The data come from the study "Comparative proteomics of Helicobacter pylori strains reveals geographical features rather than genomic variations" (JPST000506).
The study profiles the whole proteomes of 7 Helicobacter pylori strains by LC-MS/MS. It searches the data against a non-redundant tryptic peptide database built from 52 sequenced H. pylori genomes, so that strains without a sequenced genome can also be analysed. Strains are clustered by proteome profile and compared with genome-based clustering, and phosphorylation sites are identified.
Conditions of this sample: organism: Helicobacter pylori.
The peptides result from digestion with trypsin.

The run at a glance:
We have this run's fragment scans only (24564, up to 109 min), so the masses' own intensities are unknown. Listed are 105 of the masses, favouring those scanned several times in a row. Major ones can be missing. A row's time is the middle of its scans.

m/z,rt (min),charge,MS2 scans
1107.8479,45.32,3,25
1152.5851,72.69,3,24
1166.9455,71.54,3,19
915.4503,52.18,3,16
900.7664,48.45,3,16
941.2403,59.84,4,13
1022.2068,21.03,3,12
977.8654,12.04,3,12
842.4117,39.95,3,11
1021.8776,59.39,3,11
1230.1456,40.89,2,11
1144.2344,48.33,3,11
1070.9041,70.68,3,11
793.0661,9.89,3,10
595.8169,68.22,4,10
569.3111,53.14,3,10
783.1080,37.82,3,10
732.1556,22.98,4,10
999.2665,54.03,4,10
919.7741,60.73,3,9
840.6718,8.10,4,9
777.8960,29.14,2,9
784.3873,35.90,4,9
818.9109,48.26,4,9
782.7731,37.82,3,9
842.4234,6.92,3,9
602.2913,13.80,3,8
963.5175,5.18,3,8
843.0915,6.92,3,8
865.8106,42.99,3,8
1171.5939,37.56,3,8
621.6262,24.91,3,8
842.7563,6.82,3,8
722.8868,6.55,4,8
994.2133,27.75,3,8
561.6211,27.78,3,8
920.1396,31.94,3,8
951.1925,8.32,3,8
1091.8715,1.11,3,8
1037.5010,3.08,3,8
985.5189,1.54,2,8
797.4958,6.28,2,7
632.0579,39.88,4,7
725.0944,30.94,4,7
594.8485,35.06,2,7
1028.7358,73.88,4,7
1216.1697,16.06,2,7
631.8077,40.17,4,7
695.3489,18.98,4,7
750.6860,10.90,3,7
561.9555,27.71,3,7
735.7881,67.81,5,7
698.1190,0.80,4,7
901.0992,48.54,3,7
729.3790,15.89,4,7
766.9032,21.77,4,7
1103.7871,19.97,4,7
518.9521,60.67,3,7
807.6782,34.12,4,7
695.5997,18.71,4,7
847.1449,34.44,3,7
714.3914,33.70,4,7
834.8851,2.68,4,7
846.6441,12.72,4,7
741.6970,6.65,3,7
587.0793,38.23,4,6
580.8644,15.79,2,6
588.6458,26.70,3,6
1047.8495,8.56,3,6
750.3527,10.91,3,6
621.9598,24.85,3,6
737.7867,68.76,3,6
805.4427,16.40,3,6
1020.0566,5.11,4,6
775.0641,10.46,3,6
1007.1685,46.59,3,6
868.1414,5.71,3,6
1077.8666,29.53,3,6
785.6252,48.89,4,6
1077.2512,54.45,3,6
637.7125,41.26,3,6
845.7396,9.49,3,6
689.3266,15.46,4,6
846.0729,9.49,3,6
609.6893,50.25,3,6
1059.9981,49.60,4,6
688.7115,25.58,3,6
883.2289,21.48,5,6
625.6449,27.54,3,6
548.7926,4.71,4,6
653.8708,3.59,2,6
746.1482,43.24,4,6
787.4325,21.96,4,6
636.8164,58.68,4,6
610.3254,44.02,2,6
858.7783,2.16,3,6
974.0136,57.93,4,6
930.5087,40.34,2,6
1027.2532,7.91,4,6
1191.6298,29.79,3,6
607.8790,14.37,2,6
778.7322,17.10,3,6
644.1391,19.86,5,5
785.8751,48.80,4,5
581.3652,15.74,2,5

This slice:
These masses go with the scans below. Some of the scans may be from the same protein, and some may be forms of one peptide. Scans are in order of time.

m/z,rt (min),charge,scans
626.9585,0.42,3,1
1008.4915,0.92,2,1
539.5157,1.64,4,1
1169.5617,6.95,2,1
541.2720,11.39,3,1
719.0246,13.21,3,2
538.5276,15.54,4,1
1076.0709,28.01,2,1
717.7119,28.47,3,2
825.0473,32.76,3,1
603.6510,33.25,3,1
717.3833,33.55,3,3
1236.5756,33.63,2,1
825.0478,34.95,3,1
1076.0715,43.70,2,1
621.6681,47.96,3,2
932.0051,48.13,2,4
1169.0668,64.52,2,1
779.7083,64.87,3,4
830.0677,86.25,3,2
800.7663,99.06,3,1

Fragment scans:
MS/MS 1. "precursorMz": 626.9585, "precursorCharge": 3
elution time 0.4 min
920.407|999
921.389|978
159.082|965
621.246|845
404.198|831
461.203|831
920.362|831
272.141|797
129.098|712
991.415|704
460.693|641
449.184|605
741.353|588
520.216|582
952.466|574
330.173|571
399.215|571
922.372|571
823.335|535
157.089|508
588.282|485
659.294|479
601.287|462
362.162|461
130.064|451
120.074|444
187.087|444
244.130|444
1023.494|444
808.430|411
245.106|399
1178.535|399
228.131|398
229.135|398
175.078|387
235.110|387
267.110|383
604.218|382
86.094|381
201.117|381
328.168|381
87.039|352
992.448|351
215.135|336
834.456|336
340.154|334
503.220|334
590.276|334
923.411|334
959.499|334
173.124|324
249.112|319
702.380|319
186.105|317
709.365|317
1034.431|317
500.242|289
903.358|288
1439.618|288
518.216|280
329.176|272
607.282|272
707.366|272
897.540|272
Fragment annotation: nothing assigned
Rank 1: none found

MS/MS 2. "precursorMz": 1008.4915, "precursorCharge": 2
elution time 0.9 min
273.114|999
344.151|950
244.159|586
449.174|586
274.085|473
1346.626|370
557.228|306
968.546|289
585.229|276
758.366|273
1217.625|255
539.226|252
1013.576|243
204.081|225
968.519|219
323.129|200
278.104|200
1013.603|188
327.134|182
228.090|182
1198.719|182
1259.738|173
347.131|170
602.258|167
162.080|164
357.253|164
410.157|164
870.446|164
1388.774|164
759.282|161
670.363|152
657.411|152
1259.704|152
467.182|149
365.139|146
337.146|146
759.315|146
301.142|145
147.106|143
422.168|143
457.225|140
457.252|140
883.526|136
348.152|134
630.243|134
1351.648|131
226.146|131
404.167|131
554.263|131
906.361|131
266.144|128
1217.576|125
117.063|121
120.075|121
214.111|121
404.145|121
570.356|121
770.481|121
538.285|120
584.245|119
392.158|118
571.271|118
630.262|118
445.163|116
Fragment annotation:
327.134	b3-NH3+
344.151	b3+
538.285	y4+
554.263	b5-NH3+
670.363	b6+
870.446	b8+
1217.576	y10+
1346.626	y11+
Rank 1: (cam)-SQALNVEAFENFAEYVK
Reliability: 35%
Alternative assignments: n/a
Source protein: Aminopeptidase HP_1037 (HP_1037, O25681), if the peptide is right

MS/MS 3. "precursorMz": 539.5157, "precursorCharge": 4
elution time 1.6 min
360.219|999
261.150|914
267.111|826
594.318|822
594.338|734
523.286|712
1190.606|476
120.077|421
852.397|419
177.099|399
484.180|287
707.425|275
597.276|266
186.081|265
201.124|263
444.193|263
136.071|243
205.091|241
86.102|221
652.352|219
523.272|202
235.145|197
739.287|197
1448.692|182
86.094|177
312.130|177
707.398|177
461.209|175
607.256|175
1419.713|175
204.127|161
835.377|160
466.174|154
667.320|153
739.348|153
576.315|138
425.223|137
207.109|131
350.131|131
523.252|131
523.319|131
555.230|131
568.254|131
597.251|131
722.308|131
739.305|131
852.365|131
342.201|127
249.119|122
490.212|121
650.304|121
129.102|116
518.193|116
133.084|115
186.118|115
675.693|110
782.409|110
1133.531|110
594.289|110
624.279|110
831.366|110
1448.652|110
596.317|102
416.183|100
Fragment annotation:
86.094	L/I immonium
129.102	y1-H2O+
739.287	y6+
852.365	y7+
1190.606	b11+
Rank 1: NLDLMGFTQGLIINDDTM(ox)K
Reliability: 40%
Alternative assignments: n/a
Source protein: Toprim domain-containing protein (HGK51_06785, A0ABD7CE93), if the peptide is right

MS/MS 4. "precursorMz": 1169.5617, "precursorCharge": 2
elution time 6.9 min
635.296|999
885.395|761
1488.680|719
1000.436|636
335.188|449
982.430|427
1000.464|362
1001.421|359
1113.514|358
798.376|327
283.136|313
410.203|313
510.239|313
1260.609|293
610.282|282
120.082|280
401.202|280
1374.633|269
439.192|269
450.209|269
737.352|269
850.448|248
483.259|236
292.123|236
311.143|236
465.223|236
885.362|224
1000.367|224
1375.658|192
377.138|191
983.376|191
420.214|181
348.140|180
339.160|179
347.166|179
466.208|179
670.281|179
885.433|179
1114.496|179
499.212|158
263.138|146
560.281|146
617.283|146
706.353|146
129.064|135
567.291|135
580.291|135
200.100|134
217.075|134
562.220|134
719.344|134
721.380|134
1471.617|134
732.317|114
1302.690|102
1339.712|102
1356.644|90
Fragment annotation:
120.082	F immonium
129.064	b2+
200.100	b3+
335.188	y3+
347.166	b4+
510.239	b5+
617.283	y6-H2O+
635.296	y6+
719.344	b7-H2O+
737.352	b7+
798.376	y7+
850.448	b8+
885.395	y8+
982.430	y9-H2O+
983.376	y9-NH3+
1000.436	y9+
1113.514	y10+
1374.633	y12+
1471.617	y13-NH3+
1488.680	y13+
Rank 1: GAAFYQVINNFIN(deam)SYGQDTSK
Reliability: 99%
Alternative assignments: n/a
Source protein: TonB-dependent receptor (DD776_08165, A0A496J8U4)

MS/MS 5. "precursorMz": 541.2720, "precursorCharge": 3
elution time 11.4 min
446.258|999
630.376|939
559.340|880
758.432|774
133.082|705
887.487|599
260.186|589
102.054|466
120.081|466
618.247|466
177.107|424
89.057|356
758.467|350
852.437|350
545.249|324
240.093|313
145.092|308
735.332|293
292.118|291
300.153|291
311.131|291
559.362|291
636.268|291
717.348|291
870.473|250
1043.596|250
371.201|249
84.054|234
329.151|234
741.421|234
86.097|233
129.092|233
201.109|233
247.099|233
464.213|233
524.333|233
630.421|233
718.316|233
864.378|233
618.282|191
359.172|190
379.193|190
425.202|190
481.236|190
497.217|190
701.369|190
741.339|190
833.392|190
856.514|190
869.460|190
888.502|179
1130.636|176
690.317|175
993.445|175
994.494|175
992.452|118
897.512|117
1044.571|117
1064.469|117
Fragment annotation:
86.097	L/I immonium
102.054	E immonium
120.081	F immonium
446.258	y4+
559.340	y5+
618.247	b7-H2O+
630.376	y6+
636.268	b7+
735.332	b8+
741.421	y7-NH3+
758.432	y7+
864.378	b9+
869.460	y8-H2O+
870.473	y8-NH3+
887.487	y8+
992.452	b10+
Rank 1: ATGDFSGVEQALADLK
Reliability: 90%
Alternative assignments: n/a
Source protein: a variant or close relative of Cytotoxin associated protein A (cagA, A0A286P1A5)

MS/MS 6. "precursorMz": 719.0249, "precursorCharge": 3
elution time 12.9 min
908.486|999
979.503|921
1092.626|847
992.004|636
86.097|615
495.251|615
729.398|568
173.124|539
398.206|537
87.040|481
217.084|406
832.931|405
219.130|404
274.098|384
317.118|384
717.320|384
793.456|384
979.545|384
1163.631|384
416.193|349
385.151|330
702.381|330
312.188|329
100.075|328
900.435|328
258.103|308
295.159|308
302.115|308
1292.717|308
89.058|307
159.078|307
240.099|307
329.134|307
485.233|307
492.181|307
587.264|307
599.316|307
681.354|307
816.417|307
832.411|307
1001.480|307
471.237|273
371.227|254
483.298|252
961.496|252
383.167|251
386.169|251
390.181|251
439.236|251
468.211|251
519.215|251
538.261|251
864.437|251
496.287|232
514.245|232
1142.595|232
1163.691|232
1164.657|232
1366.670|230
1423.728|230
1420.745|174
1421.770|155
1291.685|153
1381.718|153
Fragment annotation:
86.097	L/I immonium
495.251	y4+
717.320	b8-H2O+
793.456	y6+
908.486	y7+
961.496	y8-H2O+
979.503	y8+
992.004	y18++
1092.626	y9+
1163.631	y10+
1291.685	y11+
1420.745	y12+
Rank 1: ATGDFSGVEQALADLK(cam)NFSK
Reliability: 35%
Alternative assignments: n/a
Source protein: a variant or close relative of Cytotoxin associated protein A (cagA, A0A286P1A5), if the peptide is right

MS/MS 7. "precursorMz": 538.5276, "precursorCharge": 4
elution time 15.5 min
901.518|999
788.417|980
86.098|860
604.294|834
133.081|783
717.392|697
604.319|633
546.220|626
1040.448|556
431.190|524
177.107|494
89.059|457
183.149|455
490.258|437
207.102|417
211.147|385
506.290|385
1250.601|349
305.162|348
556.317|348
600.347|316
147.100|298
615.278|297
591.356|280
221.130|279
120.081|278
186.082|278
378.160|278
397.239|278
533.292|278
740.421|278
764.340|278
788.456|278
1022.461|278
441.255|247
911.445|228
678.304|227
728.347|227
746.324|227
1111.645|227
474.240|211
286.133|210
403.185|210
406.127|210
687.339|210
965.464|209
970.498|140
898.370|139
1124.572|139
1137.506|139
Fragment annotation:
86.098	L/I immonium
120.081	F immonium
286.133	b3+
378.160	int VYD
431.190	b4-H2O+
490.258	y5+
546.220	b5-H2O+
556.317	y11++
604.294	y6+
717.392	y7+
746.324	b7-H2O+
764.340	b7+
788.417	y8+
901.518	y9+
1022.461	b9-H2O+
1040.448	b9+
1111.645	y11+
1137.506	b10+
1250.601	b11+
Rank 1: EGVYDLSFEPILALNANASK
Reliability: 90%
Alternative assignments: n/a
Source protein: Aminopeptidase HP_1037 (HP_1037, O25681)

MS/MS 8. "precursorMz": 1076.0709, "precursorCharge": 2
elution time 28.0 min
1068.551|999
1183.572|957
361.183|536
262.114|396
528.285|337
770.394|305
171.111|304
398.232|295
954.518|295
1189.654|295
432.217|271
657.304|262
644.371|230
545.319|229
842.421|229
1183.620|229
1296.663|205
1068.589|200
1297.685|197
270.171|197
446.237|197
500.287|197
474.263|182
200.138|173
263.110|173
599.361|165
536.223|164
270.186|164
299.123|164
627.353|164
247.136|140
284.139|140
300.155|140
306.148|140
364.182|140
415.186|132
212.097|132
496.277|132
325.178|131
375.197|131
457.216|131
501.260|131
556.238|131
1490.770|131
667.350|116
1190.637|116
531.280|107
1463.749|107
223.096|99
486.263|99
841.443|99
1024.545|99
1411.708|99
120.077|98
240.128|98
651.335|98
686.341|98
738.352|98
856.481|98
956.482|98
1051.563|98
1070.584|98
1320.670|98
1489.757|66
Fragment annotation:
171.111	b2+
270.186	b3+
627.353	b6-NH3+
644.371	b6+
657.304	y5+
770.394	y6+
954.518	y8+
1068.551	y9+
1183.572	y10+
1296.663	y11+
1489.757	y13-H2O+
Rank 1: VAVFNLPNLN(deam)NLAITSYMR
Reliability: 80%
Alternative assignments: n/a
Source protein: a variant or close relative of Cytotoxin associated protein A (cagA, A0A286P1A5), if the peptide is right

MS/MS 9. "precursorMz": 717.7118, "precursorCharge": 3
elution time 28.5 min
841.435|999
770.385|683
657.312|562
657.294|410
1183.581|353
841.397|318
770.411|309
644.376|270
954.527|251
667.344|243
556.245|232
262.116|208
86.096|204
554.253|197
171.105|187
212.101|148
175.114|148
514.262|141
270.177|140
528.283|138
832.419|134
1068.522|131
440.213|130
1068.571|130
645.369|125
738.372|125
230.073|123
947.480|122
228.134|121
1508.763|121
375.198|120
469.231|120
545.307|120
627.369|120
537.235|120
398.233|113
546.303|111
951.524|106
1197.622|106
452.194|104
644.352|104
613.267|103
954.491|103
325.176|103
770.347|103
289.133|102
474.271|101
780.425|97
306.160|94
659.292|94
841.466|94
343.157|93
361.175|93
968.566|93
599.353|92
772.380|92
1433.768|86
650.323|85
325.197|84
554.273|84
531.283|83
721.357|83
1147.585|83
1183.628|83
Fragment annotation:
86.096	L/I immonium
212.101	int PN
228.134	int NL
262.116	int FN
270.177	b3+
289.133	y2-NH3+
306.160	y2+
452.194	y3-NH3+
469.231	y3+
474.271	int VFNL
514.262	b5-NH3+
531.283	b5+
554.253	int PNLNN(deam)
556.245	y4+
644.376	b6+
657.294	y5+
667.344	int PNLNN(deam)L
770.385	y6+
841.435	y7+
951.524	b9-NH3+
954.491	y8+
968.566	b9+
1183.581	y10+
1197.622	b11+
Rank 1: VAVFNLPNLNN(deam)LAITSYMR
Reliability: 50%
Alternative assignments: VAVFNLPNLN(deam)NLAITSYMR (45%)
Source protein: a variant or close relative of Cytotoxin associated protein A (cagA, A0A286P1A5)

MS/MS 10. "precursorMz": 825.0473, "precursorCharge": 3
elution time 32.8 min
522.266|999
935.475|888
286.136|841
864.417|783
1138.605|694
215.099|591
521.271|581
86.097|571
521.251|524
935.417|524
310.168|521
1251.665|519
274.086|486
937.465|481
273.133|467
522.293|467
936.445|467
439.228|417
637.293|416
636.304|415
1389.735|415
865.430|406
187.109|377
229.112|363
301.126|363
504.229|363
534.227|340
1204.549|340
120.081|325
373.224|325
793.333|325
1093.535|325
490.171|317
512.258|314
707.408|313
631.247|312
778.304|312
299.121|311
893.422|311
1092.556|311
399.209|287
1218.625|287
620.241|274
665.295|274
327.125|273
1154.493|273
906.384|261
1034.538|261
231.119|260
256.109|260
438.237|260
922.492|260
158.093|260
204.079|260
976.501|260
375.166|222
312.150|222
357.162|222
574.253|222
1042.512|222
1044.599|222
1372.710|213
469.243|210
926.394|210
Fragment annotation:
86.097	L/I immonium
120.081	F immonium
521.271	y4+
636.304	y5+
665.295	b6+
864.417	y7+
1154.493	b10+
Rank 1: FTLGDMNM(ox)LDVEGVADIDPNYK
Reliability: 35%
Alternative assignments: FTLGDM(ox)NMLDVEGVADIDPNYK (25%)
Source protein: a variant or close relative of Cytotoxin associated protein A (cagA, A0A286P1A5), if the peptide is right

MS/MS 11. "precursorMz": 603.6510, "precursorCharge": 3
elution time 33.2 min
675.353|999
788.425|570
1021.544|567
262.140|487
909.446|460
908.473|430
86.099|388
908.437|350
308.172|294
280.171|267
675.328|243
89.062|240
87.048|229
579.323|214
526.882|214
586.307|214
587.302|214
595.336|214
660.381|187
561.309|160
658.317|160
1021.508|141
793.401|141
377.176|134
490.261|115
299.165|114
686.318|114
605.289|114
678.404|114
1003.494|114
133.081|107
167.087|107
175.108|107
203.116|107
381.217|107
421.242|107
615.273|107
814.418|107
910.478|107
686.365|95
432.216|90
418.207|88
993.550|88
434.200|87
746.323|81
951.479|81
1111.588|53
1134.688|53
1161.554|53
Fragment annotation:
86.099	L/I immonium
262.140	y2+
561.309	b5+
675.353	b6+
1021.544	y8+
Rank 1: YVLQGNLEPTRLYDK
Reliability: 85%
Alternative assignments: n/a
Source protein: Uroporphyrinogen decarboxylase (hemE, O25325)

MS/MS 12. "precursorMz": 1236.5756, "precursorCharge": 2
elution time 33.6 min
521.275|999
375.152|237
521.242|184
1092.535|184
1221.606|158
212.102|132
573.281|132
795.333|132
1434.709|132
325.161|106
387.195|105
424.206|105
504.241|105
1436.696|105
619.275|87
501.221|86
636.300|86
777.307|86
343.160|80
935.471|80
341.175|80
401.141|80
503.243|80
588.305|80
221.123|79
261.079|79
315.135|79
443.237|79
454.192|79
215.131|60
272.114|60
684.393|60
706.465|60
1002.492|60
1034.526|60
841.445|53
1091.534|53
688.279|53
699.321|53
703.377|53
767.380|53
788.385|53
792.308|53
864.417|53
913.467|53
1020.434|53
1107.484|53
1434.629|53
Fragment annotation:
504.241	y4-NH3+
521.275	y4+
619.275	y5-NH3+
636.300	y5+
864.417	y7+
935.471	y8+
1034.526	y9+
1091.534	y10+
1434.709	y13+
Rank 1: FTLGDMEMLDVEGVADIDPNYK
Reliability: 30%
Alternative assignments: FTLGDMEMLDVEGVADLDPNYK (30%)
Source protein: a variant or close relative of Cytotoxin associated protein A (cagA, A0A286P1A5), if the peptide is right

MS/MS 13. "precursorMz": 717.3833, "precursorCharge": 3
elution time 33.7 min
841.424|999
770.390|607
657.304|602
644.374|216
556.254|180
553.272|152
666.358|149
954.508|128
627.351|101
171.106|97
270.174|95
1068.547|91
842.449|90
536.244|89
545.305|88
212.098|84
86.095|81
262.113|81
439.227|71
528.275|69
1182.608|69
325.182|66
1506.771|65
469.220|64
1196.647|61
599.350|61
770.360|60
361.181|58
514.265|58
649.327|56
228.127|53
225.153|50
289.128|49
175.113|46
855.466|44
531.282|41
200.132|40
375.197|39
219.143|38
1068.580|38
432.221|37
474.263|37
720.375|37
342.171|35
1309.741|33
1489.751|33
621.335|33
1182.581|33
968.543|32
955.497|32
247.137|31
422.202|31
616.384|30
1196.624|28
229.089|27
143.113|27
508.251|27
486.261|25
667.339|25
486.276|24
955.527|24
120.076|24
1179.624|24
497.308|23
Fragment annotation:
86.095	L/I immonium
289.128	y2-NH3+
432.221	int AVFN
439.227	int NLPN
469.220	y3+
514.265	b5-NH3+
553.272	int PNLNN
556.254	y4+
616.384	a6+
627.351	b6-NH3+
644.374	b6+
657.304	y5+
666.358	int PNLNNL
770.390	y6+
841.424	y7+
855.466	b8+
954.508	y8+
968.543	b9+
1068.547	y9+
1179.624	b11-NH3+
1182.581	y10+
1196.647	b11+
1309.741	b12+
1489.751	y13-NH3+
1506.771	y13+
Rank 1: VAVFNLPNLNNLAITSYMR
Reliability: 99%
Alternative assignments: n/a
Source protein: a variant or close relative of Cytotoxin associated protein A (cagA, A0A286P1A5)

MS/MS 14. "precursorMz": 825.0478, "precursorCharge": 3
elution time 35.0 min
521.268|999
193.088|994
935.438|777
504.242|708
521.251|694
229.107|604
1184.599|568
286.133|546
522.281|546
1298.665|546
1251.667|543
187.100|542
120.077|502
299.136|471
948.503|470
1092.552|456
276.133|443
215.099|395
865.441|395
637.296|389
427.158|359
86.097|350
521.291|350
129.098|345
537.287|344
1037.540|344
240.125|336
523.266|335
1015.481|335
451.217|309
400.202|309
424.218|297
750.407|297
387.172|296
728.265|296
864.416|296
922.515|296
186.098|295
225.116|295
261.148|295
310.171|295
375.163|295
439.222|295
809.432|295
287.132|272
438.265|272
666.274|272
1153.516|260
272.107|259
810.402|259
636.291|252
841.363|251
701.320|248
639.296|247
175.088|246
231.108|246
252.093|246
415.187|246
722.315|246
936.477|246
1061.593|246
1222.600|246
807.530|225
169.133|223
Fragment annotation:
86.097	L/I immonium
120.077	F immonium
231.108	b2-H2O+
310.171	y2+
424.218	y3+
504.242	y4-NH3+
521.268	y4+
636.291	y5+
864.416	y7+
935.438	y8+
Rank 1: FTLGDM(ox)NMLDVEGVADIDPNYK
Reliability: 45%
Alternative assignments: FTLGDMNM(ox)LDVEGVADIDPNYK (40%)
Source protein: a variant or close relative of Cytotoxin associated protein A (cagA, A0A286P1A5)

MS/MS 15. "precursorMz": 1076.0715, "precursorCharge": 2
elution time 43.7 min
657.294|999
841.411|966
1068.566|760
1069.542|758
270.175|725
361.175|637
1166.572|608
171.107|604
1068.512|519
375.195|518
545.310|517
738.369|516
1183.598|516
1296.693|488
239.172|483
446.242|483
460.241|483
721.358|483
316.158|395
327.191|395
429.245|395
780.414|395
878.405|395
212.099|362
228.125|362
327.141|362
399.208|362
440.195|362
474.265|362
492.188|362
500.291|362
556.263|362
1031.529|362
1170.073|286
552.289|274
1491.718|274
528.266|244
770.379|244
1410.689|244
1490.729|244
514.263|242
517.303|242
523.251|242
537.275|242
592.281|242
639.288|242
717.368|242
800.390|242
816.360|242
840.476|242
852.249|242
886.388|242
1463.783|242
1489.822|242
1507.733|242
Fragment annotation:
270.175	b3+
474.265	int VFNL
514.263	b5-NH3+
556.263	y4+
639.288	y5-H2O+
657.294	y5+
770.379	y6+
841.411	y7+
1068.566	y9+
1410.689	y12+
1490.729	y13-NH3+
1507.733	y13+
Rank 1: VAVFNLPN(deam)LNNLAITSYMR
Reliability: 35%
Alternative assignments: VAVFNLPNLN(deam)NLAITSYMR (30%); VAVFNLPNLNN(deam)LAITSYMR (25%)
Source protein: a variant or close relative of Cytotoxin associated protein A (cagA, A0A286P1A5)

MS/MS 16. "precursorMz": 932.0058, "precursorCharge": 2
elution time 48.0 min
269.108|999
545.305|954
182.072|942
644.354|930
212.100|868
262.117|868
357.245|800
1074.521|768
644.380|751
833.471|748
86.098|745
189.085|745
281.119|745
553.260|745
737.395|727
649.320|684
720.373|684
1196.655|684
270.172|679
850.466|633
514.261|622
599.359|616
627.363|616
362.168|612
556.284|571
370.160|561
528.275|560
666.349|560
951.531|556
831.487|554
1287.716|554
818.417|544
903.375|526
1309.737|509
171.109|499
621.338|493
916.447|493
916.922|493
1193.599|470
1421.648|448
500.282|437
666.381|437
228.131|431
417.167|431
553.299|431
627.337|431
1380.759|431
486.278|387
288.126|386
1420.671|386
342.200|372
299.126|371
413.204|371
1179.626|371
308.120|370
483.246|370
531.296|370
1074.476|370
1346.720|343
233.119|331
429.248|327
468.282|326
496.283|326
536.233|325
Compared with scan 13, this peptide measures about 287.13 Da lighter. Shared peaks include scan 13's b6+, b11+ and b12+. Moved by the same mass: that scan's y6+ to 483.246 (y4+ here).
Fragment annotation:
86.098	L/I immonium
171.109	b2+
370.160	y3+
483.246	y4+
514.261	b5-NH3+
531.296	b5+
644.380	b6+
951.531	b9-NH3+
1179.626	b11-NH3+
1196.655	b11+
1309.737	b12+
1380.759	b13+
Rank 1: VAVFNLPNLNNLAITSY
Reliability: 80%
Alternative assignments: n/a
Source protein: Cytotoxin associated protein A (cagA, A0A286P1A5), if the peptide is right

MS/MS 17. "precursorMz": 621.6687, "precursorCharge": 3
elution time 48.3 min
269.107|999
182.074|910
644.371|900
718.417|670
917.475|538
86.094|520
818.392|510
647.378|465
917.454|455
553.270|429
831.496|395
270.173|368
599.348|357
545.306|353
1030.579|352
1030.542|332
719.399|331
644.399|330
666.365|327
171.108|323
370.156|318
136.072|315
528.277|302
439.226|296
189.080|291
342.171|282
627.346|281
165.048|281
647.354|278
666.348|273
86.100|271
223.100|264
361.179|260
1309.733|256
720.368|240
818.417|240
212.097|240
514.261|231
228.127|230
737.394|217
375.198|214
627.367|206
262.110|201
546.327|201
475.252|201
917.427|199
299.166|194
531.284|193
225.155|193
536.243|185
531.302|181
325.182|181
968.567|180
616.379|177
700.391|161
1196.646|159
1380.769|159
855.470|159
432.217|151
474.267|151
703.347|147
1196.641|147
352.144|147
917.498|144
Relative to scan 13, the neutral mass is about 287.14 Da lighter. Shared peaks include scan 13's b6+, b8+, b11+ and b12+. Moved by the same mass: that scan's y5+ to 370.156 (y3+ here).
Fragment annotation:
86.094	L/I immonium
352.144	y3-H2O+
370.156	y3+
514.261	b5-NH3+
531.284	b5+
616.379	a6+
627.346	b6-NH3+
644.371	b6+
855.470	b8+
968.567	b9+
1196.641	b11+
1309.733	b12+
1380.769	b13+
Rank 1: VAVFNLPNLNNLAITSY
Reliability: 99%
Alternative assignments: n/a
Source protein: Cytotoxin associated protein A (cagA, A0A286P1A5)

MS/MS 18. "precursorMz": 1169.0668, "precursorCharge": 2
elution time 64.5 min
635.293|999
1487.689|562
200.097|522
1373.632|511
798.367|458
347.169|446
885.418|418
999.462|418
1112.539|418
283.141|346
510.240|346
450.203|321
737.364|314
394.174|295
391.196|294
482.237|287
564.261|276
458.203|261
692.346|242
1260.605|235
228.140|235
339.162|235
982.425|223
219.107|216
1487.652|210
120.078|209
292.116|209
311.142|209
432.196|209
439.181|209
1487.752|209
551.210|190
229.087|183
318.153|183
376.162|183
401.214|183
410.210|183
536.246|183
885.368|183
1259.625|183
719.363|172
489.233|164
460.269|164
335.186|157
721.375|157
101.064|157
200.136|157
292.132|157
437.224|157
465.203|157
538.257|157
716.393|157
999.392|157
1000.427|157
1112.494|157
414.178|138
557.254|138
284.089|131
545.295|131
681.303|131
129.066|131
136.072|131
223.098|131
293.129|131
Against scan 4, the neutral mass is about 0.99 Da lighter. The peaks in common include that scan's b2+, b4+, b5+, b7+, y6+ and y7+. Moved by the same mass: that scan's y10+ to 1112.539, y12+ to 1373.632, y13+ to 1487.689.
Fragment annotation:
120.078	F immonium
129.066	b2+
347.169	b4+
376.162	int NNF
391.196	int YQV
510.240	b5+
635.293	y6+
719.363	b7-H2O+
737.364	b7+
798.367	y7+
982.425	y9-NH3+
1112.539	y10+
1373.632	y12+
1487.689	y13+
Rank 1: GAAFYQVINNFINSYGQDTSK
Reliability: 90%
Alternative assignments: n/a
Source protein: TonB-dependent receptor (DD776_08165, A0A496J8U4)

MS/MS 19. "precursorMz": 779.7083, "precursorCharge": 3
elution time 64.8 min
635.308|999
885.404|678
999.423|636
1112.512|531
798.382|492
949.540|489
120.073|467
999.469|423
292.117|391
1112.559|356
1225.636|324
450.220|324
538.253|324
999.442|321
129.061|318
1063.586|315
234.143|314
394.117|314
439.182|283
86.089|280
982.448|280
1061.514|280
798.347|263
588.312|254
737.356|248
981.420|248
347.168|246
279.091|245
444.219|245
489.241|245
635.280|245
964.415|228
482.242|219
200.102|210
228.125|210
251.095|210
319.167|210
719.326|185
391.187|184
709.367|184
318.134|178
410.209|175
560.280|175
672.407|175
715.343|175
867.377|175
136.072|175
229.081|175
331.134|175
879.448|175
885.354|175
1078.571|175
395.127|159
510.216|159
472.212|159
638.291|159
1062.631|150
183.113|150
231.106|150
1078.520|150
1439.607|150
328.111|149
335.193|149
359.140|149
The same neutral mass as scan 18, at another charge and at about the same time. The peaks in common include that scan's b4+, b7+ and y6+.
Fragment annotation:
200.102	b3+
234.143	y2+
335.193	y3+
347.168	b4+
450.220	y4+
489.241	int INNF
635.308	y6+
638.291	b6+
709.367	a7+
737.356	b7+
798.347	y7+
867.377	y8-H2O+
885.404	y8+
981.420	y9-H2O+
999.442	y9+
1061.514	b10-NH3+
1078.520	b10+
1112.512	y10+
Rank 1: GAAFYQVINNFINSYGQDTSK
Reliability: 99%
Alternative assignments: n/a
Source protein: TonB-dependent receptor (DD776_08165, A0A496J8U4)

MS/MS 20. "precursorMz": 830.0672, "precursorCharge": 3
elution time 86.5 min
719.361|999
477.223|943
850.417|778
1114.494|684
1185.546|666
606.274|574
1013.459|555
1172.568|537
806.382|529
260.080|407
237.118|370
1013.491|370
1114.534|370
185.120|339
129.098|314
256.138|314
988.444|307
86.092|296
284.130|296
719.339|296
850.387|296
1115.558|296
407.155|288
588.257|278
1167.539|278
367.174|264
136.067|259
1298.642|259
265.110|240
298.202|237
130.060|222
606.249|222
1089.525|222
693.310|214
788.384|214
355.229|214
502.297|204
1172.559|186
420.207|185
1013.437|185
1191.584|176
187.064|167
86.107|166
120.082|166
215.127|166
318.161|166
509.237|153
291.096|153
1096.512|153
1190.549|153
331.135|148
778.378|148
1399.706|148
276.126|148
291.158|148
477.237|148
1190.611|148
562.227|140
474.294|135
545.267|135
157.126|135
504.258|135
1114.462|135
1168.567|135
Fragment annotation:
120.082	F immonium
355.229	b4+
420.207	y4+
477.237	y5+
502.297	b5+
509.237	int TYMI
588.257	y6-H2O+
606.274	y6+
719.361	b7+
788.384	b8-H2O+
806.382	b8+
850.387	y8+
1013.459	y9+
1089.525	b10+
1096.512	y10-H2O+
1114.494	y10+
1167.539	y11-H2O+
1172.559	b11-H2O+
1185.546	y11+
1190.549	b11+
1298.642	y12+
Rank 1: ALIGFC(cam)GSPWTLATYMIEGEGSK
Reliability: 99%
Alternative assignments: n/a
Source protein: Uroporphyrinogen decarboxylase (hemE, O25325)

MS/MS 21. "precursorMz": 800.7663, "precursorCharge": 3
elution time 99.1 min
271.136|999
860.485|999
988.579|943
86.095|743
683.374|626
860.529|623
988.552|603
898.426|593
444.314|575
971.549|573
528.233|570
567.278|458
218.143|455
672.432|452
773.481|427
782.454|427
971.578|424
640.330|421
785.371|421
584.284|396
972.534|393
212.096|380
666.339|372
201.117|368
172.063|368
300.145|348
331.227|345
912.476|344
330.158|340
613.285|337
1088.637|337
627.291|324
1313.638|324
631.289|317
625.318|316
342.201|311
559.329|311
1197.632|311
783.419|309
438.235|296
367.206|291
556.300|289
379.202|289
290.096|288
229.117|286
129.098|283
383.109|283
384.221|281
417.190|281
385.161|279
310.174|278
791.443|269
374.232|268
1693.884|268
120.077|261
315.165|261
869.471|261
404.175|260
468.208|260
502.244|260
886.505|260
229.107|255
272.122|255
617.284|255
Fragment annotation:
86.095	L/I immonium
271.136	b3+
384.221	b4+
438.235	b5-NH3+
567.278	b6-NH3+
666.339	b7-NH3+
683.374	b7+
782.454	b8+
1313.638	b13+
Rank 1: NGVLAEVVESSDLVQ(deam)SAIDLIVK with an M+1 precursor
Reliability: 20%
Alternative assignments: N(deam)GVLAEVVESSDLVQSAIDLIVK with an M+1 precursor (15%); NGVLAEVVESSDLVQSAIDLIVK with an M+2 precursor (10%)
Source protein: Aminopeptidase HP_1037 (HP_1037, O25681), if the peptide is right

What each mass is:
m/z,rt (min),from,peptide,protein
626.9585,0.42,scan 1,unlabelled,-
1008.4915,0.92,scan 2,(cam)-SQALNVEAFENFAEYVK (only a guess),"HP_1037, if the peptide is right"
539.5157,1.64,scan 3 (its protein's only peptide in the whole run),NLDLMGFTQGLIINDDTM(ox)K (only a guess),"Toprim domain-containing protein (A0ABD7CE93), if the peptide is right (rests on one peptide)"
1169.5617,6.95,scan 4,GAAFYQVINNFIN(deam)SYGQDTSK,TonB-dependent receptor (A0A496J8U4)
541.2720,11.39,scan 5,ATGDFSGVEQALADLK,a variant or close relative of cagA
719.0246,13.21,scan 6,ATGDFSGVEQALADLK(cam)NFSK (only a guess),"a variant or close relative of cagA, if the peptide is right"
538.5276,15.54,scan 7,EGVYDLSFEPILALNANASK,HP_1037
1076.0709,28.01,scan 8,VAVFNLPNLN(deam)NLAITSYMR (uncertain),"a variant or close relative of cagA, if the peptide is right"
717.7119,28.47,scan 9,VAVFNLPNLNN(deam)LAITSYMR (site uncertain),a variant or close relative of cagA
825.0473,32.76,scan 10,FTLGDMNM(ox)LDVEGVADIDPNYK (only a guess),"a variant or close relative of cagA, if the peptide is right"
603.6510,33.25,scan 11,YVLQGNLEPTRLYDK,hemE
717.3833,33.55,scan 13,VAVFNLPNLNNLAITSYMR,a variant or close relative of cagA
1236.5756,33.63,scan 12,FTLGDMEMLDVEGVADIDPNYK (only a guess),"a variant or close relative of cagA, if the peptide is right"
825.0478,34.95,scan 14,FTLGDM(ox)NMLDVEGVADIDPNYK (site uncertain),a variant or close relative of cagA
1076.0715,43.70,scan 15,VAVFNLPN(deam)LNNLAITSYMR (site uncertain),a variant or close relative of cagA
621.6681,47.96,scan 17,VAVFNLPNLNNLAITSY,cagA
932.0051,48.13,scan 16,VAVFNLPNLNNLAITSY (uncertain),"cagA, if the peptide is right"
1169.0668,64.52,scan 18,GAAFYQVINNFINSYGQDTSK,TonB-dependent receptor (A0A496J8U4)
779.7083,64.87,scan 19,GAAFYQVINNFINSYGQDTSK,TonB-dependent receptor (A0A496J8U4)
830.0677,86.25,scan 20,ALIGFC(cam)GSPWTLATYMIEGEGSK,hemE
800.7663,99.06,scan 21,NGVLAEVVESSDLVQ(deam)SAIDLIVK with an M+1 precursor (only a guess),"HP_1037, if the peptide is right"

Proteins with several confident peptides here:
- Scans 5, 9, 13, 14, 15 and 17: 4 peptides of Cytotoxin associated protein A (cagA, A0A286P1A5) or of its close relatives. Scans 6, 8, 10, 12 and 16 may belong here too.
- Scans 11 and 20: 2 peptides of Uroporphyrinogen decarboxylase (hemE, O25325). These scans cover residues 133-155 and 276-290 of its 339 residues.